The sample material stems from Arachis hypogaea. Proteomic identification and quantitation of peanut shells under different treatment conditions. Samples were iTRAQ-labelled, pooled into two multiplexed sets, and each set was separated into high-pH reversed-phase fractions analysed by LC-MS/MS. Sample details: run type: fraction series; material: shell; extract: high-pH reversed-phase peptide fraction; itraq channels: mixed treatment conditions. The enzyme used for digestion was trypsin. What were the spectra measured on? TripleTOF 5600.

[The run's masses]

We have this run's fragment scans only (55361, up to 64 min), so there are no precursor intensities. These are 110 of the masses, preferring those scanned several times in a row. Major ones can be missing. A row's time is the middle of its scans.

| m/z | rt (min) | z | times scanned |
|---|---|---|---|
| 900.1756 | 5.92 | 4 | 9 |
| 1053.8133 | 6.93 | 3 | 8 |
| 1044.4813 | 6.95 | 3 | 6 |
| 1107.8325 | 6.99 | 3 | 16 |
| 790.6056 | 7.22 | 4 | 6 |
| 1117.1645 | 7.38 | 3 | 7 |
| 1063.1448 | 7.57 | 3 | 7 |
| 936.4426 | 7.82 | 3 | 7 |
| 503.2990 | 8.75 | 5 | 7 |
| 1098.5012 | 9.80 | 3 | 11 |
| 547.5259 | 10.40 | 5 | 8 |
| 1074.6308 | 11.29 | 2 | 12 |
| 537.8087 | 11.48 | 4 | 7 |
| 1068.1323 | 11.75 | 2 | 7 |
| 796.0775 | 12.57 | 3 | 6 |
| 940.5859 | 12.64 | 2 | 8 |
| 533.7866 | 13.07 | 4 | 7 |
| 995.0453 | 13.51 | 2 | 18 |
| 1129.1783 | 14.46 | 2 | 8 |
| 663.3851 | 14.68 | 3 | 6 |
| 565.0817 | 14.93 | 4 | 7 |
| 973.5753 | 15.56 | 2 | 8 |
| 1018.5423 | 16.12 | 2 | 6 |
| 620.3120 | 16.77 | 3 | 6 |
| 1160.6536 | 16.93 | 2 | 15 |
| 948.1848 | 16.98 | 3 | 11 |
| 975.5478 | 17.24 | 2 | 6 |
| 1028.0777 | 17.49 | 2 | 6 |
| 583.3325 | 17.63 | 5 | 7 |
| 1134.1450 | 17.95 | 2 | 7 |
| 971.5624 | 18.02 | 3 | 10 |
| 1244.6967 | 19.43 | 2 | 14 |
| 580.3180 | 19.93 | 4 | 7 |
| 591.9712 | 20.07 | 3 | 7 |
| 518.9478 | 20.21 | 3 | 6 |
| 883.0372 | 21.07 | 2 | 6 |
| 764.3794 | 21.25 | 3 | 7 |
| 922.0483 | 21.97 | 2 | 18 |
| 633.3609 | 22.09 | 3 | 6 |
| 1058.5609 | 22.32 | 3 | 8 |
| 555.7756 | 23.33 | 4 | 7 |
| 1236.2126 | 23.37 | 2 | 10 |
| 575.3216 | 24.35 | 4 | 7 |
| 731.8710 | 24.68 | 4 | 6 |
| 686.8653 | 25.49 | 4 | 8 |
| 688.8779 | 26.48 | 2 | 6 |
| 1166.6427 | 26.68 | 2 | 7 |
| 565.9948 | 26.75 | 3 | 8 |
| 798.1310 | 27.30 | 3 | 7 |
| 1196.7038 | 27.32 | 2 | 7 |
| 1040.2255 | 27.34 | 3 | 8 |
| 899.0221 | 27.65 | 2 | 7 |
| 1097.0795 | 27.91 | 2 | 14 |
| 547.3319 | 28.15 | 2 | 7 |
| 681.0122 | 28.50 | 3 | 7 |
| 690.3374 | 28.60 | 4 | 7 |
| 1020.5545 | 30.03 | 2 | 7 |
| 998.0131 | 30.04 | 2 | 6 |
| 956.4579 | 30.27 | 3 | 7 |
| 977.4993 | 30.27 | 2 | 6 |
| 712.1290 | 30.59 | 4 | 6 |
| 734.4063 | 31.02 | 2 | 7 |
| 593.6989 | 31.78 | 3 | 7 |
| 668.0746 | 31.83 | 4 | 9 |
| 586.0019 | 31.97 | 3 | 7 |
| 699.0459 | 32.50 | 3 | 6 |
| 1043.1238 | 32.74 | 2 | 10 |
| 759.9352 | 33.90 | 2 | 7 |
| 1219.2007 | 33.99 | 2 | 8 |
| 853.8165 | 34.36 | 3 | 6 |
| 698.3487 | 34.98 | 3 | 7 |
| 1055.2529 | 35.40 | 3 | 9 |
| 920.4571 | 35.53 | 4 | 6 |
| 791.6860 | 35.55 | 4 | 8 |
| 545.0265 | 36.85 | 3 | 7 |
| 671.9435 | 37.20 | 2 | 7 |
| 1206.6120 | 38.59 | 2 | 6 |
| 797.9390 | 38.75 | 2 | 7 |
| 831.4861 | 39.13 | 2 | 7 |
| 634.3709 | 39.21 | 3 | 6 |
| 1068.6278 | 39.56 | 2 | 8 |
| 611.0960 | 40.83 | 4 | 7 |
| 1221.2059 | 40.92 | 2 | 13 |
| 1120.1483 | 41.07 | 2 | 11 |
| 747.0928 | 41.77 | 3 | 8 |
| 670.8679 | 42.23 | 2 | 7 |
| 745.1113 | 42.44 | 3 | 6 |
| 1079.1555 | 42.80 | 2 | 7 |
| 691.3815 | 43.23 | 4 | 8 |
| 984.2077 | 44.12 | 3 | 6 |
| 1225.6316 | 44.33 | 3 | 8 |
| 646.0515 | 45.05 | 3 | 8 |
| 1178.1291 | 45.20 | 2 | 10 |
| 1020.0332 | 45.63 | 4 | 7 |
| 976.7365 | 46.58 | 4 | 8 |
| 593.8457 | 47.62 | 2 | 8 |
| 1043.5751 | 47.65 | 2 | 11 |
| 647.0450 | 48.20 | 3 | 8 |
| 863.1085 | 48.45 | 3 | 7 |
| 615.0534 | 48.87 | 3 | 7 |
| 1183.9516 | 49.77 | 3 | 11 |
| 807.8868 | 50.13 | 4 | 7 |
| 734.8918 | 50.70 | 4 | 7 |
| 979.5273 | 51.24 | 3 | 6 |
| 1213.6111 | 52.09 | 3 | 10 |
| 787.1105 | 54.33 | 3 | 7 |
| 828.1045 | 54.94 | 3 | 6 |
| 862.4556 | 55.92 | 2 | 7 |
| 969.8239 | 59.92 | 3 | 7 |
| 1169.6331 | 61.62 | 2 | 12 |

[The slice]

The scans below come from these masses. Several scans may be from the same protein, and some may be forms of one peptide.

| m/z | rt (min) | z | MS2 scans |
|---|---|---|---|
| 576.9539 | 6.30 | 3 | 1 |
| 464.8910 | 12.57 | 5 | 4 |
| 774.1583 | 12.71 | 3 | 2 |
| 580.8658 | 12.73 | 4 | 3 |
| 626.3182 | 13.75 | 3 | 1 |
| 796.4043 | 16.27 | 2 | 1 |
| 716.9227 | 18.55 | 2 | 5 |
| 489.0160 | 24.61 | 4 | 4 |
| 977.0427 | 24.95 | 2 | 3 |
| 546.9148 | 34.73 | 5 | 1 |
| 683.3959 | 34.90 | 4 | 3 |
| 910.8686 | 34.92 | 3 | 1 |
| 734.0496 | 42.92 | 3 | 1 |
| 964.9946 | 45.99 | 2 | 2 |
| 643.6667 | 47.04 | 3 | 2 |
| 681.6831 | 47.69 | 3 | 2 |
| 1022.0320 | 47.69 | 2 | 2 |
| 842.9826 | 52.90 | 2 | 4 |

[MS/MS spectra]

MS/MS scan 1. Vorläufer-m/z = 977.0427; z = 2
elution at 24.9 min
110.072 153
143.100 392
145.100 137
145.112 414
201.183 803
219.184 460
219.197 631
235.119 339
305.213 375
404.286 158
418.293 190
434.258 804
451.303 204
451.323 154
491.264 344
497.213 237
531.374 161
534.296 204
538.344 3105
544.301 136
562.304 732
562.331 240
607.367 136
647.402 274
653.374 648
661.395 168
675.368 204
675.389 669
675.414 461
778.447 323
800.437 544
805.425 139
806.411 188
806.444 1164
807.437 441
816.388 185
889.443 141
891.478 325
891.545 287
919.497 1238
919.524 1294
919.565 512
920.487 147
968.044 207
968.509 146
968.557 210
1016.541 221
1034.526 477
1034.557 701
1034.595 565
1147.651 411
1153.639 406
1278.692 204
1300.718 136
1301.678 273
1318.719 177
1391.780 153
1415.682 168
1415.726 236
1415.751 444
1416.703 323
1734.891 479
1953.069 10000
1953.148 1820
Candidate peptides: {"(itraq8)-EGALMLPHFN(deam)SK(itraq8)": 0.99}
From: Allergen Ara h 1, clone P41B (P43238)
Fragment ions:
- imm H, 110.072
- whole tag, 305.213
- b1, 434.258
- y1, 451.323
- internal PHFN(deam), 497.213
- y2, 538.344
- b3-H2O, 544.301
- b3, 562.304
- a4, 647.402
- y3, 653.374
- b4, 675.389
- a5, 778.447
- y4, 800.437
- b5, 806.444
- y5-H2O, 919.497
- b6, 919.524
- y5-NH3, 920.487
- prec-H2O++, 968.044
- prec-NH3++, 968.509
- y6-H2O, 1016.541
- y6, 1034.557
- y7, 1147.651
- b8, 1153.639
- y8, 1278.692
- b9, 1300.718
- y9, 1391.780
- b10, 1415.726
- prec, 1953.069

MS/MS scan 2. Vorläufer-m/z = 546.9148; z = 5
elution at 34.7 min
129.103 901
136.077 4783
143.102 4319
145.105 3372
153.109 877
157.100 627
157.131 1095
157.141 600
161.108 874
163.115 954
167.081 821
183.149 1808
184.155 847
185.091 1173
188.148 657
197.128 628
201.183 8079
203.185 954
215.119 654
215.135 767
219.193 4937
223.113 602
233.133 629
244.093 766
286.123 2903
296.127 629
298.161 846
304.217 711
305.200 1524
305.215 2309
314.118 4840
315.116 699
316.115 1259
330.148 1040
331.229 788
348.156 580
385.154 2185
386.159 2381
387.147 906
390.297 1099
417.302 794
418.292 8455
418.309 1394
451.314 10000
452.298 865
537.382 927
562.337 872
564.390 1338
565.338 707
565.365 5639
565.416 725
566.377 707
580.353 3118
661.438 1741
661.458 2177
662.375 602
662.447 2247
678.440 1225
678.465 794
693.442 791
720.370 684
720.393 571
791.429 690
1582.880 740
Candidate peptides: {"(itraq8)-IFLAGDK(itraq8)DNVIDQIEK(itraq8)": 0.90}
From: Allergen Ara h 1, clone P41B (P43238)
Fragment ions:
- a1, 390.297
- b1, 418.292
- y1, 451.314
- y2-H2O, 562.337
- b2, 565.365
- y2, 580.353
- internal K(itraq8)DN, 662.375
- b3, 678.440
- y3, 693.442
- b9, 1582.880

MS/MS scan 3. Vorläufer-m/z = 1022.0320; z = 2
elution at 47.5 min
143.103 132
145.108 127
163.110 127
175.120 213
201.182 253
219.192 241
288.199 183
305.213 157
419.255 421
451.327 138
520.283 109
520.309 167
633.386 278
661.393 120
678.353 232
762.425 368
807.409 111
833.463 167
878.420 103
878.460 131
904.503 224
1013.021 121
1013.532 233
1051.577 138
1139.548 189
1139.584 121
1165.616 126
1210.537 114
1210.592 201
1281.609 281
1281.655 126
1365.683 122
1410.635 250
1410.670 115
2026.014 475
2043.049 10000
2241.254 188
Candidate peptides: {"(itraq8)-NTLEAAFNAEFNEIR": 0.99}
From: Allergen Ara h 1, clone P41B (P43238)
Fragment ions:
- y1, 175.120
- y2, 288.199
- whole tag, 305.213
- b1, 419.255
- b2, 520.309
- b3, 633.386
- y5, 678.353
- b4, 762.425
- y6, 807.409
- b5, 833.463
- y7, 878.420
- b6, 904.503
- prec-H2O++, 1013.021
- prec-NH3++, 1013.532
- b7, 1051.577
- y9, 1139.548
- b8, 1165.616
- y10, 1210.592
- y11, 1281.609
- b10, 1365.683
- y12, 1410.670
- prec, 2043.049

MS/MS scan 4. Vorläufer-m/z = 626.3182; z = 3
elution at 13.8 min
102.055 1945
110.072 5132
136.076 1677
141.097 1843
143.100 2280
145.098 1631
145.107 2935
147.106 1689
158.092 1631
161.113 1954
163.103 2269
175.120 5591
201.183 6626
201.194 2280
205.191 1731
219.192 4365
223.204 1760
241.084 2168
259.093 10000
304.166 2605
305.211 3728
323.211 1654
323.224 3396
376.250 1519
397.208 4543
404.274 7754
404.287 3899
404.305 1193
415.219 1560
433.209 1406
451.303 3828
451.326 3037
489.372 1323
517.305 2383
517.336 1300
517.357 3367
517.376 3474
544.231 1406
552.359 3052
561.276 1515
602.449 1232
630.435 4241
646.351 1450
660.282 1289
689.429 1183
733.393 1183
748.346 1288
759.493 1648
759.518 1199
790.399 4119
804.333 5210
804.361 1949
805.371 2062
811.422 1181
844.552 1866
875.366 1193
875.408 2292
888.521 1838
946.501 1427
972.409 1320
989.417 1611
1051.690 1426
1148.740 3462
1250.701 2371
Candidate peptides: {"(itraq8)-VLLEENAGGEQEER": 0.99}
From: Allergen Ara h 1, clone P41B (P43238)
Fragment ions:
- imm E, 102.055
- y1-NH3, 158.092
- y1, 175.120
- y2, 304.166
- whole tag, 305.211
- b1, 404.287
- y3, 433.209
- a2, 489.372
- b2, 517.357
- y4-NH3, 544.231
- y4, 561.276
- a3, 602.449
- b4, 759.493
- y7, 804.361
- b5, 888.521
- y9-NH3, 972.409
- y9, 989.417

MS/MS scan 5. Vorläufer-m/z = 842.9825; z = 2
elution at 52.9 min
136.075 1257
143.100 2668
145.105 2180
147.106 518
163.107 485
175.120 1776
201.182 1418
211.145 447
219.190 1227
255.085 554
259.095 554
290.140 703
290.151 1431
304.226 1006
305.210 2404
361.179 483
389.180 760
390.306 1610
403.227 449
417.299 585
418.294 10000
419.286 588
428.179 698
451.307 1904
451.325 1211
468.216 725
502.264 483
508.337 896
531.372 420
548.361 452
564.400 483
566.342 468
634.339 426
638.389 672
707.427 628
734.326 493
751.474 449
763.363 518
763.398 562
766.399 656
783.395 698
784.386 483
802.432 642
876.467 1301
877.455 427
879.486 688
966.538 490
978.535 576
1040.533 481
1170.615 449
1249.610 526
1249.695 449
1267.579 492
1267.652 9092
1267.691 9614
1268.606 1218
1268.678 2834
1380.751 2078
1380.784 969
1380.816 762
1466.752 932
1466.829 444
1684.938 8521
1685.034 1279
Candidate peptides: {"(itraq8)-IPSGFISYILN(deam)R": 0.98}
From: Allergen Ara h 1, clone P41B (P43238)
Fragment ions:
- imm Y, 136.075
- y1, 175.120
- y2, 290.151
- whole tag, 305.210
- internal PSGF, 389.180
- a1, 390.306
- y3, 403.227
- b1, 418.294
- internal PSGFI, 502.264
- y11++, 634.339
- y6, 766.399
- y7, 879.486
- y10, 1170.615
- y11, 1267.652
- prec, 1684.938

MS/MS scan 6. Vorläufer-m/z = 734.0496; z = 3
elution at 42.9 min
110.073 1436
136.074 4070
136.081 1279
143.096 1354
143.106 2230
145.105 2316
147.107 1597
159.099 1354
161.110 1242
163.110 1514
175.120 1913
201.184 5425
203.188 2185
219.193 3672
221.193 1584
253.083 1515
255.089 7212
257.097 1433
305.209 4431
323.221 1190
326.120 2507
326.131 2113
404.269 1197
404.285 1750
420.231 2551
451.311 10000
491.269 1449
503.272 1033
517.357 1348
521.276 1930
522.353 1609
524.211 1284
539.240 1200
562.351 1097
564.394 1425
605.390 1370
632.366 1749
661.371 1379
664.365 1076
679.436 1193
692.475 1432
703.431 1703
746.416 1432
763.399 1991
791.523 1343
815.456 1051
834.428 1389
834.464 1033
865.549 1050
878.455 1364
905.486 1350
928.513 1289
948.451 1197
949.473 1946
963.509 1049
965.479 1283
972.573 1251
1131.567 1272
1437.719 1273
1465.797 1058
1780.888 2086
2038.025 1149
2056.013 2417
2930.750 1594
Candidate peptides: {"(itraq8)-N(deam)TLEAAFNAEFNEIRR": 0.75}
From: Allergen Ara h 1, clone P41B (P43238), if the peptide is right
Fragment ions:
- y1, 175.120
- whole tag, 305.209
- b2-H2O, 503.272
- b4, 763.399
- b5, 834.464
- b6, 905.486
- y7, 963.509
- y9-NH3, 1131.567
- y12, 1437.719
- y15, 1780.888

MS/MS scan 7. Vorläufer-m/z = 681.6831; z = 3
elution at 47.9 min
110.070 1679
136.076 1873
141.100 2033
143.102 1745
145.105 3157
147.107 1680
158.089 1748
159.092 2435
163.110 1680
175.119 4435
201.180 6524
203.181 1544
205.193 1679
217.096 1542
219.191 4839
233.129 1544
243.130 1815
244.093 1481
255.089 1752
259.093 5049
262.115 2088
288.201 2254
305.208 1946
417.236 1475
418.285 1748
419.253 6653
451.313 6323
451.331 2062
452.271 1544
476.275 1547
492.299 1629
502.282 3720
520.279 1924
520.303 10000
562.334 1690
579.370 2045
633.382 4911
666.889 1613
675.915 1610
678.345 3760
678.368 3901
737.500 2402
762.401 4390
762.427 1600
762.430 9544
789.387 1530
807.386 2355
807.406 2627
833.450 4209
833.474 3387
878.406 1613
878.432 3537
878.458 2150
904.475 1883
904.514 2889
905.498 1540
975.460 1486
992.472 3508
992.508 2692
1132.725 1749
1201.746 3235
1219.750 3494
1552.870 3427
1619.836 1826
Same neutral mass as scan 3, at another charge and at about the same time. Shared peaks include scan 3's b4, b5, b6, y1, y2, y5, y6 and y7.
Candidate peptides: {"(itraq8)-NTLEAAFNAEFNEIR": 0.99}
From: Allergen Ara h 1, clone P41B (P43238)
Fragment ions:
- y1-NH3, 158.089
- y1, 175.119
- y2, 288.201
- b1, 419.253
- a2, 492.299
- b2, 520.303
- b3, 633.382
- y5, 678.368
- b4, 762.430
- y6-H2O, 789.387
- y6, 807.406
- b5, 833.474
- y7, 878.432
- b6, 904.514
- y8-NH3, 975.460
- y8, 992.472

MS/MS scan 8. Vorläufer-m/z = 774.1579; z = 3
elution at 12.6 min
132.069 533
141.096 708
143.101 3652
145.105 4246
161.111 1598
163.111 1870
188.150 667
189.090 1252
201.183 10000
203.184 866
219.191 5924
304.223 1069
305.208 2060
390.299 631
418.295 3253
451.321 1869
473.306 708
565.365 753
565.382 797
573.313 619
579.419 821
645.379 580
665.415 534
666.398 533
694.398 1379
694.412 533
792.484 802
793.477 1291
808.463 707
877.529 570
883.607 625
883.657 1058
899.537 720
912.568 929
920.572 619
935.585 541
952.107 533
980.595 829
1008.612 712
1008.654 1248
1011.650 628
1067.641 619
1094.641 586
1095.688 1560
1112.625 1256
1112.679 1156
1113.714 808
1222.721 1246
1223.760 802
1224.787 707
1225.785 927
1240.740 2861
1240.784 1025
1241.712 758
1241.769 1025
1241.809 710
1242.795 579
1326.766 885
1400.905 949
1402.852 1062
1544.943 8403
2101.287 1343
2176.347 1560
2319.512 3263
Candidate peptides: {"(itraq8)-LFEVK(itraq8)PDK(itraq8)K(itraq8)": 0.90}
From: Allergen Ara h 1, clone P41B (P43238)
Fragment ions:
- a1, 390.299
- b1, 418.295
- y1, 451.321
- b2, 565.365
- b3, 694.412
- b4, 793.477
- y2, 883.607
- b8++, 935.585
- y8++, 952.107
- y4, 1095.688
- b5, 1225.785

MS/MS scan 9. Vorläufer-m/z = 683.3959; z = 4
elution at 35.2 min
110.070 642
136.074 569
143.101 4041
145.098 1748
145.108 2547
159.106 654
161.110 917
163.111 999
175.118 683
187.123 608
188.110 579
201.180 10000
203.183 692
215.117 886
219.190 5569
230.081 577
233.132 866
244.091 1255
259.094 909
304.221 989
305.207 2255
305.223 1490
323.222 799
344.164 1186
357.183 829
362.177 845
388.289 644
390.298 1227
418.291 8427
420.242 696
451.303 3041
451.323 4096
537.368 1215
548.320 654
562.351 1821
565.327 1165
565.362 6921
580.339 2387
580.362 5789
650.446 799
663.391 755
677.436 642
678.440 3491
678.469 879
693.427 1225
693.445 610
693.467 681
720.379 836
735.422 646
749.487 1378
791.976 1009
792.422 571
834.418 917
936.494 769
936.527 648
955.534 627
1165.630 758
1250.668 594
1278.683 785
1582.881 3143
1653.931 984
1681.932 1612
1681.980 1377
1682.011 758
Same neutral mass as scan 2, in a different charge state and at about the same time. Recurring here: scan 2's b1, b2, b3, b9, y1, y2 and y3.
Candidate peptides: {"(itraq8)-IFLAGDK(itraq8)DNVIDQIEK(itraq8)": 0.99}
From: Allergen Ara h 1, clone P41B (P43238)
Fragment ions:
- internal AGD, 244.091
- a1, 390.298
- b1, 418.291
- y1, 451.323
- a2, 537.368
- y2-H2O, 562.351
- b2, 565.362
- y2, 580.362
- a3, 650.446
- b3, 678.440
- y3, 693.445
- internal GDK(itraq8)D, 720.379
- b4, 749.487
- y5, 936.527
- b12++, 955.534
- b9, 1582.881
- b10, 1681.980

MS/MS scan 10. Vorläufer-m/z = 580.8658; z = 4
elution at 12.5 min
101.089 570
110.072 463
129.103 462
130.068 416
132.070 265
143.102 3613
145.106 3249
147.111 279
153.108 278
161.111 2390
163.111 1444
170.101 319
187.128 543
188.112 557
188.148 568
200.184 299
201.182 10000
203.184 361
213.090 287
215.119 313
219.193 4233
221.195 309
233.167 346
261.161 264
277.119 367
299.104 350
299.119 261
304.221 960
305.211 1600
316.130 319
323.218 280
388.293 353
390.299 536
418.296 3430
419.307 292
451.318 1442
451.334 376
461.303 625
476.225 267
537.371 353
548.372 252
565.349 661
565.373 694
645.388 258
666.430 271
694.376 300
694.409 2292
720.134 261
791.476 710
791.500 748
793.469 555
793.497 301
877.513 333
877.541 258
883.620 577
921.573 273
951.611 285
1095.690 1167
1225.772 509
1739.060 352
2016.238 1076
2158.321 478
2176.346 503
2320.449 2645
The same neutral mass as scan 8, in a different charge state and at about the same time. Shared peaks include scan 8's b1, b2, b3, b4, b5, y1, y2 and y4.
Candidate peptides: {"(itraq8)-LFEVK(itraq8)PDK(itraq8)K(itraq8)": 0.99}
From: Allergen Ara h 1, clone P41B (P43238)
Fragment ions:
- whole tag, 305.211
- a1, 390.299
- b1, 418.296
- y1, 451.318
- a2, 537.371
- b2, 565.373
- internal K(itraq8)PD, 645.388
- b3, 694.409
- b4, 793.469
- y2, 883.620
- y4, 1095.690
- b5, 1225.772
- y7-NH3, 1739.060

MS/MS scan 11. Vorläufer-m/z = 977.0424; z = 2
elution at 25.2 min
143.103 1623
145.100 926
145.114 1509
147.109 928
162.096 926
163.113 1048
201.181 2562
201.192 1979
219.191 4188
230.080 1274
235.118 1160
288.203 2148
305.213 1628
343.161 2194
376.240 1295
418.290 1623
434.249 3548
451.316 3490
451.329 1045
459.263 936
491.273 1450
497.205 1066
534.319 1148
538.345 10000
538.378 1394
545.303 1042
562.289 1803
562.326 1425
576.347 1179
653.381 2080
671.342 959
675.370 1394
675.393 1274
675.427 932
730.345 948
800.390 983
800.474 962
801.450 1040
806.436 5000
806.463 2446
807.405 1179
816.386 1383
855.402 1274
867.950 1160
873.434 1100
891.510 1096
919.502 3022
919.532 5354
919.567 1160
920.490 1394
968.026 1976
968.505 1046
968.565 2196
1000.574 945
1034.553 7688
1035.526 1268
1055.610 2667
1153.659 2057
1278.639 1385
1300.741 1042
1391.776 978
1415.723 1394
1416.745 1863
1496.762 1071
The same precursor as scan 1 and at about the same time. Shared peaks include scan 1's b5, b6, b10, y1, y2, y3, y6 and y9.
Candidate peptides: {"(itraq8)-EGALMLPHFN(deam)SK(itraq8)": 0.99}
From: Allergen Ara h 1, clone P41B (P43238)
Fragment ions:
- internal PH, 235.118
- whole tag, 305.213
- b1, 434.249
- y1, 451.316
- b2, 491.273
- a3, 534.319
- y2, 538.345
- y3, 653.381
- b4, 675.393
- b5, 806.436
- y5-H2O, 919.502
- b6, 919.532
- y5-NH3, 920.490
- prec-H2O++, 968.026
- y6, 1034.553
- y9, 1391.776
- b10, 1415.723

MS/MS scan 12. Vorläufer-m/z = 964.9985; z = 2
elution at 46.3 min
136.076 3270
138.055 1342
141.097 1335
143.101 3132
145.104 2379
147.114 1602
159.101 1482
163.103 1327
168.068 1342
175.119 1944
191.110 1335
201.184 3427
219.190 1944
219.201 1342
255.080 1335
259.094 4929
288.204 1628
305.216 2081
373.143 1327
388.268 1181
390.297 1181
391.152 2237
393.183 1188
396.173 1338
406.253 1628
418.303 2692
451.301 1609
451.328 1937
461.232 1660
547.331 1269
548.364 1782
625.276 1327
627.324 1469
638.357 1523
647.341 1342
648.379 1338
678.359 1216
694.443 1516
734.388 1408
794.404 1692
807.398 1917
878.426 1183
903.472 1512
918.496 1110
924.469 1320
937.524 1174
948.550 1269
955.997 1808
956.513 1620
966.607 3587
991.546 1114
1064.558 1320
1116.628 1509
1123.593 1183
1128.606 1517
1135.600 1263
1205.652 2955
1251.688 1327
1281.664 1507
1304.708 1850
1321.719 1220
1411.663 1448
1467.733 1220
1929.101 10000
Relative to scan 7, the neutral mass is about 114.05 Da lighter. The peaks in common include that scan's y1, y2, y5, y6 and y7. Moved by the same mass: that scan's b2 to 406.253 (b1 here), b4 to 648.379 (b3 here).
Candidate peptides: {"(itraq8)-TLEAAFNAEFNEIR": 0.90}
From: Allergen Ara h 1, clone P41B (P43238)
Fragment ions:
- y1, 175.119
- y2, 288.204
- b1, 406.253
- b3, 648.379
- y5, 678.359
- y6, 807.398
- y7, 878.426
- b6, 937.524
- prec-H2O++, 955.997

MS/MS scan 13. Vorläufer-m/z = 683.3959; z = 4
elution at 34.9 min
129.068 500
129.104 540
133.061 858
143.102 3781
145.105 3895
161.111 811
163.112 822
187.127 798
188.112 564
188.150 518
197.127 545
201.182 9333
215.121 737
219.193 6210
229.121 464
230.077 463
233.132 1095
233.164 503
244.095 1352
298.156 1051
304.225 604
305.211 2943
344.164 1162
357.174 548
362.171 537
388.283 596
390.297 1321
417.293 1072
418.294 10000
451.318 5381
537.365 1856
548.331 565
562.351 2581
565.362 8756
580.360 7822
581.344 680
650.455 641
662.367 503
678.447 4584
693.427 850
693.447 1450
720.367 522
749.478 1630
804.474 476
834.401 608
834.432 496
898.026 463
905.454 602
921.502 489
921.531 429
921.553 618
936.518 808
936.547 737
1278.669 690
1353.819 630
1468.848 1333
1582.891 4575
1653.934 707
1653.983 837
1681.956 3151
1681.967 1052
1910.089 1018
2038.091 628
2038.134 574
Same precursor as scan 9 and at about the same time. The peaks in common include scan 9's b3, b4, b9, b10, y1, y2, y3 and y5.
Candidate peptides: {"(itraq8)-IFLAGDK(itraq8)DNVIDQIEK(itraq8)": 0.99}
From: Allergen Ara h 1, clone P41B (P43238)
Fragment ions:
- internal DN, 230.077
- whole tag, 305.211
- internal IDQ, 357.174
- a1, 390.297
- b1, 418.294
- y1, 451.318
- a2, 537.365
- internal DK(itraq8), 548.331
- y2-H2O, 562.351
- b2, 565.362
- y2, 580.360
- a3, 650.455
- b3, 678.447
- y3, 693.447
- b4, 749.478
- y4-NH3, 804.474
- b11++, 898.026
- b6, 921.531
- y5, 936.518
- b7, 1353.819
- b8, 1468.848
- b9, 1582.891
- b10, 1681.967
- b12, 1910.089
- b13, 2038.134

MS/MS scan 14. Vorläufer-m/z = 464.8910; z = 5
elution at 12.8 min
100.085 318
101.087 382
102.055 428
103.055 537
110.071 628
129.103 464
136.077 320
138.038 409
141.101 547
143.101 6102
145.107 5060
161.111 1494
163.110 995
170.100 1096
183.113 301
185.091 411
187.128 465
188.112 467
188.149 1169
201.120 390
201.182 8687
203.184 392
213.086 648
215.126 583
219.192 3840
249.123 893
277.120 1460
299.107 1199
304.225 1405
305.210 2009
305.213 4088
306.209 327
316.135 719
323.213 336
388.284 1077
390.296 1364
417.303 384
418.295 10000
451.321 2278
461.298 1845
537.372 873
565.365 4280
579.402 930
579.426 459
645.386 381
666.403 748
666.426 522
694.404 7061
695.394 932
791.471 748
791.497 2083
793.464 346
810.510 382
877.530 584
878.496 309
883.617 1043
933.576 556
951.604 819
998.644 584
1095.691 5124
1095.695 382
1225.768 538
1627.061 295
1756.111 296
Same neutral mass as scan 10, at another charge and at about the same time. Recurring here: that scan's b1, b2, b3, b4, b5, y1, y2 and y4.
Candidate peptides: {"(itraq8)-LFEVK(itraq8)PDK(itraq8)K(itraq8)": 0.99}
From: Allergen Ara h 1, clone P41B (P43238)
Fragment ions:
- imm E, 102.055
- whole tag, 305.213
- a1, 390.296
- b1, 418.295
- y1, 451.321
- prec-H2O^5, 461.298
- a2, 537.372
- b2, 565.365
- internal K(itraq8)PD, 645.386
- a3, 666.403
- b3, 694.404
- b4, 793.464
- y2, 883.617
- y3, 998.644
- y4, 1095.695
- b5, 1225.768
- y6, 1627.061
- y7, 1756.111

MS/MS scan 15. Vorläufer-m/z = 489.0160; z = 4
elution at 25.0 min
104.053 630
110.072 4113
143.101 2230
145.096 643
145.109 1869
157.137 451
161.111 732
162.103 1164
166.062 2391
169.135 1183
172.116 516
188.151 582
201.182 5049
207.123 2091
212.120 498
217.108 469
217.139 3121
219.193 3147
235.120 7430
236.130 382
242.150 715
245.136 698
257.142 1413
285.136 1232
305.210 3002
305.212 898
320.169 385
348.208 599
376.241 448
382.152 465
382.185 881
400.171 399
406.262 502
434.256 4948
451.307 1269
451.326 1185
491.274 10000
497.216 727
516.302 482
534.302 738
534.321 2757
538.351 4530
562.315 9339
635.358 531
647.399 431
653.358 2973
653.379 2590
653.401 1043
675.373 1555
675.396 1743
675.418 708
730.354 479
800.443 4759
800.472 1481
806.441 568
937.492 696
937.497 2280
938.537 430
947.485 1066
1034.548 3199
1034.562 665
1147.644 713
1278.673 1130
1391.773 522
The same neutral mass as scan 11, at another charge and at about the same time. Recurring here: that scan's b2, b4, b5, y1, y2, y3, y6 and y9.
Candidate peptides: {"(itraq8)-EGALMLPHFN(deam)SK(itraq8)": 0.99}
From: Allergen Ara h 1, clone P41B (P43238)
Fragment ions:
- imm M, 104.053
- imm H, 110.072
- internal PH-CO, 207.123
- internal PH, 235.120
- internal GAL, 242.150
- internal HF-CO, 257.142
- internal HF, 285.136
- whole tag, 305.212
- a1, 406.262
- b1, 434.256
- y1, 451.326
- b2, 491.274
- internal PHFN(deam), 497.216
- a3, 534.321
- y2, 538.351
- b3, 562.315
- y3-H2O, 635.358
- y3, 653.379
- b4, 675.396
- y4, 800.443
- b5, 806.441
- y5, 937.497
- y6, 1034.562
- y7, 1147.644
- y8, 1278.673
- y9, 1391.773

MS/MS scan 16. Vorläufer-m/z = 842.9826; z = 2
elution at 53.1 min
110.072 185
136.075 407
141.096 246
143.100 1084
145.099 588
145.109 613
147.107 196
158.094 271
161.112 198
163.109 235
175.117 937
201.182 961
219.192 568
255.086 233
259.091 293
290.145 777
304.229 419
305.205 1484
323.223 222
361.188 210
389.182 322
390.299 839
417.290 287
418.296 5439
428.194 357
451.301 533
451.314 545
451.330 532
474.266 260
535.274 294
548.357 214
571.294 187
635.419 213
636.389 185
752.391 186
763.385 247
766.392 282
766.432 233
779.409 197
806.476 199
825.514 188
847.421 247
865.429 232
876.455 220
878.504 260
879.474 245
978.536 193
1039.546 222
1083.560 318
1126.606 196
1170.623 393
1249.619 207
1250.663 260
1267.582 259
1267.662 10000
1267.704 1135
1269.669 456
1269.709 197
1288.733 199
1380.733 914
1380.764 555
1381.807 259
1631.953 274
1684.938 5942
Candidate peptides: {"(itraq8)-IPSGFISYILN(deam)R": 0.30}
From: Allergen Ara h 1, clone P41B (P43238), if the peptide is right
Fragment ions:
- imm Y, 136.075
- y1-NH3, 158.094
- y1, 175.117
- y2, 290.145
- internal PSGF, 389.182
- a1, 390.299
- b1, 418.296
- b5, 806.476
- y10, 1170.623
- y11-NH3, 1250.663
- y11, 1267.662

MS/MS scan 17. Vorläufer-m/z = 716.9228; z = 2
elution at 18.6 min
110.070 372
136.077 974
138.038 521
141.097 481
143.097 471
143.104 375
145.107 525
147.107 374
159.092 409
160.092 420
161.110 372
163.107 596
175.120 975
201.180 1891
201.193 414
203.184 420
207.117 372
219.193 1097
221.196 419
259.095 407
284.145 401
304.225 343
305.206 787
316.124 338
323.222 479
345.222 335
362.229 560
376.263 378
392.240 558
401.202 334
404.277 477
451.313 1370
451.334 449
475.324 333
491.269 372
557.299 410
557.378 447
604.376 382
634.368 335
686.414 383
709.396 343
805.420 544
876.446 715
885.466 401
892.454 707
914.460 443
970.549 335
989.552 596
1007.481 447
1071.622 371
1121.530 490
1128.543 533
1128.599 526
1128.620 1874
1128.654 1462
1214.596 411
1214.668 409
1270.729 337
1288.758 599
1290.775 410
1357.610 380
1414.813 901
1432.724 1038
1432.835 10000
Candidate peptides: {"(itraq8)-GTGNLELVAVR": 0.90}
From: Allergen Ara h 1, clone P41B (P43238)
Fragment ions:
- y1, 175.120
- y3, 345.222
- b1, 362.229
- y5, 557.378
- y6, 686.414
- y9, 970.549
- b7, 989.552
- y10, 1071.622
- prec, 1432.835

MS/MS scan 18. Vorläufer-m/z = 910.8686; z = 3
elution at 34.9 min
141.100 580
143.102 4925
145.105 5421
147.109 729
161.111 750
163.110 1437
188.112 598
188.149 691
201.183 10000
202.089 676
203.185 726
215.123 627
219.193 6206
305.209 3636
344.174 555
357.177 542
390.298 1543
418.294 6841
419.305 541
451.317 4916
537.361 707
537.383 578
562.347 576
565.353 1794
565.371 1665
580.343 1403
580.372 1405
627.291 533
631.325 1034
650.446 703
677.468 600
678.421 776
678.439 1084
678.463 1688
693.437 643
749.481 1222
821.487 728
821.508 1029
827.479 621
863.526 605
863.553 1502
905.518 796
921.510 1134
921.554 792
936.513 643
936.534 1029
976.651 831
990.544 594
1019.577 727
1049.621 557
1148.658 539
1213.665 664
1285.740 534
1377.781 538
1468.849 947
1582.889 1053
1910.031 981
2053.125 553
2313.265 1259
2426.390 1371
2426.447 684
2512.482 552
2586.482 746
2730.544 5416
Same neutral mass as scan 9, at another charge and at about the same time. Recurring here: scan 9's b2, b3, b4, b9, y1, y2, y3 and y5.
Candidate peptides: {"(itraq8)-IFLAGDK(itraq8)DNVIDQIEK(itraq8)": 0.99}
From: Allergen Ara h 1, clone P41B (P43238)
Fragment ions:
- whole tag, 305.209
- internal IDQ, 357.177
- a1, 390.298
- b1, 418.294
- y1, 451.317
- a2, 537.361
- y2-H2O, 562.347
- b2, 565.371
- y2, 580.372
- a3, 650.446
- b3, 678.439
- y3, 693.437
- b4, 749.481
- y4, 821.508
- y10++, 905.518
- y5, 936.534
- b13++, 1019.577
- y6, 1049.621
- y15-NH3++, 1148.658
- b8, 1468.849
- b9, 1582.889
- y13, 2053.125
- y15, 2313.265

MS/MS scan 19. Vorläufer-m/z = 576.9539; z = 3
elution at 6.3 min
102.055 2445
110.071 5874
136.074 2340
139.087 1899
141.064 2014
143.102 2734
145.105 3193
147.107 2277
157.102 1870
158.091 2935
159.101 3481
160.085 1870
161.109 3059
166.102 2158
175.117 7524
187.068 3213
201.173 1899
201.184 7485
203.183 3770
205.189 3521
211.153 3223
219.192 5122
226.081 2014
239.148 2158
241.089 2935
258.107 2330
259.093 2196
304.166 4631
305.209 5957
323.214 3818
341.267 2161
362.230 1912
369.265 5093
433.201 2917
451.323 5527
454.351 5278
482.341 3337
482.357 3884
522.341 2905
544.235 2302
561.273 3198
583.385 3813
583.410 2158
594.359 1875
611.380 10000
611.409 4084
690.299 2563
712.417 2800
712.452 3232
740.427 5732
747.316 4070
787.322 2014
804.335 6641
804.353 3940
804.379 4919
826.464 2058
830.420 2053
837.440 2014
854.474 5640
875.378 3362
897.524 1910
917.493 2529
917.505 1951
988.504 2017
Relative to scan 4, this peptide measures about 148.09 Da lighter. Recurring here: that scan's y1, y2, y3, y4 and y7. Shifted by that mass: that scan's b2 to 369.265 (b3 here), b5 to 740.427 (b6 here).
Candidate peptides: {"RVLLEENAGGEQEER": 0.99}
From: Allergen Ara h 1, clone P41B (P43238)
Fragment ions:
- imm E, 102.055
- y1-NH3, 158.091
- y1, 175.117
- b2-NH3, 239.148
- y2, 304.166
- a3, 341.267
- b3, 369.265
- y3, 433.201
- b4, 482.341
- y4-NH3, 544.235
- y4, 561.273
- a5, 583.385
- b5-NH3, 594.359
- b5, 611.380
- y5, 690.299
- b6, 740.427
- y6, 747.316
- y7-NH3, 787.322
- y7, 804.353
- b7-NH3, 837.440
- b7, 854.474
- y8, 875.378

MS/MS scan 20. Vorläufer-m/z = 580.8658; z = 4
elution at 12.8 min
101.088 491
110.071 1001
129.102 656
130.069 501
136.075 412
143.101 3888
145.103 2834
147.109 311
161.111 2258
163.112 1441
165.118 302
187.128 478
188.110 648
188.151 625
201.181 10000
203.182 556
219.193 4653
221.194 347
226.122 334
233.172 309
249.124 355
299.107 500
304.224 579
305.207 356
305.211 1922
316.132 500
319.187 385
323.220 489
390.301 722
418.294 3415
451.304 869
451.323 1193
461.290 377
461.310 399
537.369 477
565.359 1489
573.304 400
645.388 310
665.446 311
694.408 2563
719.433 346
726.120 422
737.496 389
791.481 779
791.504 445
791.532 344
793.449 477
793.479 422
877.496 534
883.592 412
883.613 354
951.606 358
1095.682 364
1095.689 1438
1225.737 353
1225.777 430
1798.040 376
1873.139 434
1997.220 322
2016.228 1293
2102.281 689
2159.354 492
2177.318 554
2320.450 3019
Same precursor as scan 10 and at about the same time. Recurring here: scan 10's b1, b2, b3, b4, b5, y1, y2 and y4.
Candidate peptides: {"(itraq8)-LFEVK(itraq8)PDK(itraq8)K(itraq8)": 0.99}
From: Allergen Ara h 1, clone P41B (P43238)
Fragment ions:
- whole tag, 305.211
- a1, 390.301
- b1, 418.294
- y1, 451.323
- a2, 537.369
- b2, 565.359
- b3, 694.408
- b7++, 719.433
- b4, 793.479
- y2, 883.613
- y4, 1095.689
- b5, 1225.777

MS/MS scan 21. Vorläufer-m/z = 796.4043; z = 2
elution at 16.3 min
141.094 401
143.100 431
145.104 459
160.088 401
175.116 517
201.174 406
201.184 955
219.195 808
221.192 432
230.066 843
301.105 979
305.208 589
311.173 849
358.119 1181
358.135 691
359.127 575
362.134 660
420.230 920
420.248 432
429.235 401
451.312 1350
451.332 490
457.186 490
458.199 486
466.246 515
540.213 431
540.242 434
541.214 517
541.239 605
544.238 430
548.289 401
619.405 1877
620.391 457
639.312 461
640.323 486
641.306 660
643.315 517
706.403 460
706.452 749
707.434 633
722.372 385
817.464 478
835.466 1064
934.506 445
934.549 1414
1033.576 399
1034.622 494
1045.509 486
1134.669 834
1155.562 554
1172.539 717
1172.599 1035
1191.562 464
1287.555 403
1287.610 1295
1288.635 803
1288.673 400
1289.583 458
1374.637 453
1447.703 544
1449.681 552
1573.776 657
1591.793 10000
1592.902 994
Candidate peptides: {"(itraq8)-DQSSYLQGFSR": 0.90}
From: Allergen Ara h 1, clone P41B (P43238)
Fragment ions:
- y1, 175.116
- y4, 466.246
- b2, 548.289
- b4, 722.372
- y10-NH3, 1155.562
- prec, 1591.793

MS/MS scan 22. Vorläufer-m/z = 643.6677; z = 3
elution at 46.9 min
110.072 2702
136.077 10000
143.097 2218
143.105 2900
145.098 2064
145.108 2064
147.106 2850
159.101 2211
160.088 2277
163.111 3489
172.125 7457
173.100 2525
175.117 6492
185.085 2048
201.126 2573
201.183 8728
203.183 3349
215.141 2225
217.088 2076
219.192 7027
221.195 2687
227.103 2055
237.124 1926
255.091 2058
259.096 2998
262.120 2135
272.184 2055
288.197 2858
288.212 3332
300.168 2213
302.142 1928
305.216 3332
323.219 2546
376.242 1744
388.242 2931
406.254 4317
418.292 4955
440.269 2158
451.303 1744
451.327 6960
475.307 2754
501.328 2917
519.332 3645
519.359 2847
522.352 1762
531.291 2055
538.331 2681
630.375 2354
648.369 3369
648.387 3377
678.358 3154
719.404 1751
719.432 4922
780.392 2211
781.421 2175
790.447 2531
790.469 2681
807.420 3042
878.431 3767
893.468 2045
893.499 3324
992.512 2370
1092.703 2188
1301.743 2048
The same neutral mass as scan 12, at another charge. Shared peaks include that scan's b1, b3, y1, y5 and y7.
Candidate peptides: {"(itraq8)-TLEAAFNAEFNEIR": 0.99}
From: Allergen Ara h 1, clone P41B (P43238)
Fragment ions:
- y1, 175.117
- whole tag, 305.216
- b1, 406.254
- b2-H2O, 501.328
- y4, 531.291
- b3-H2O, 630.375
- b3, 648.387
- y5, 678.358
- b4, 719.432
- b5, 790.469
- y7, 878.431

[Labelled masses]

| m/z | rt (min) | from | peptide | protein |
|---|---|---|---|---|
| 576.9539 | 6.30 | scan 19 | RVLLEENAGGEQEER | Allergen Ara h 1, clone P41B (P43238) |
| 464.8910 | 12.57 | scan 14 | (itraq8)-LFEVK(itraq8)PDK(itraq8)K(itraq8) | Allergen Ara h 1, clone P41B (P43238) |
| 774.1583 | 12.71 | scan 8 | (itraq8)-LFEVK(itraq8)PDK(itraq8)K(itraq8) | Allergen Ara h 1, clone P41B (P43238) |
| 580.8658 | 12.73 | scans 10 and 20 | (itraq8)-LFEVK(itraq8)PDK(itraq8)K(itraq8) | Allergen Ara h 1, clone P41B (P43238) |
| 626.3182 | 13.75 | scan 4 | (itraq8)-VLLEENAGGEQEER | Allergen Ara h 1, clone P41B (P43238) |
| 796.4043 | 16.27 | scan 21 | (itraq8)-DQSSYLQGFSR | Allergen Ara h 1, clone P41B (P43238) |
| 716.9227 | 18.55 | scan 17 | (itraq8)-GTGNLELVAVR | Allergen Ara h 1, clone P41B (P43238) |
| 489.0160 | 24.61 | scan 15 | (itraq8)-EGALMLPHFN(deam)SK(itraq8) | Allergen Ara h 1, clone P41B (P43238) |
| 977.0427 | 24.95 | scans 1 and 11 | (itraq8)-EGALMLPHFN(deam)SK(itraq8) | Allergen Ara h 1, clone P41B (P43238) |
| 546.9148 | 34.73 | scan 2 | (itraq8)-IFLAGDK(itraq8)DNVIDQIEK(itraq8) | Allergen Ara h 1, clone P41B (P43238) |
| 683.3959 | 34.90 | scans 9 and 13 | (itraq8)-IFLAGDK(itraq8)DNVIDQIEK(itraq8) | Allergen Ara h 1, clone P41B (P43238) |
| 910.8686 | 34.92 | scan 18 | (itraq8)-IFLAGDK(itraq8)DNVIDQIEK(itraq8) | Allergen Ara h 1, clone P41B (P43238) |
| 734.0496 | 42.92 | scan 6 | (itraq8)-N(deam)TLEAAFNAEFNEIRR (uncertain) | Allergen Ara h 1, clone P41B (P43238), if the peptide is right |
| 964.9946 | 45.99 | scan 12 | (itraq8)-TLEAAFNAEFNEIR | Allergen Ara h 1, clone P41B (P43238) |
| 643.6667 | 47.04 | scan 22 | (itraq8)-TLEAAFNAEFNEIR | Allergen Ara h 1, clone P41B (P43238) |
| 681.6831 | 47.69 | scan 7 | (itraq8)-NTLEAAFNAEFNEIR | Allergen Ara h 1, clone P41B (P43238) |
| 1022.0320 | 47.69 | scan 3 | (itraq8)-NTLEAAFNAEFNEIR | Allergen Ara h 1, clone P41B (P43238) |
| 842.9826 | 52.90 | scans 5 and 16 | (itraq8)-IPSGFISYILN(deam)R | Allergen Ara h 1, clone P41B (P43238) |

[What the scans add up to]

- Scans 1, 2, 3, 4, 5, 7, 8, 9, 10, 11, 12, 13, 14, 15, 17, 18, 19, 20, 21 and 22: 10 peptides of Allergen Ara h 1, clone P41B (P43238). These scans cover residues 266-277, 308-348, 414-422, 440-451, 461-471 and 541-556 of its 626 residues. Scans 6 and 16 may belong here too.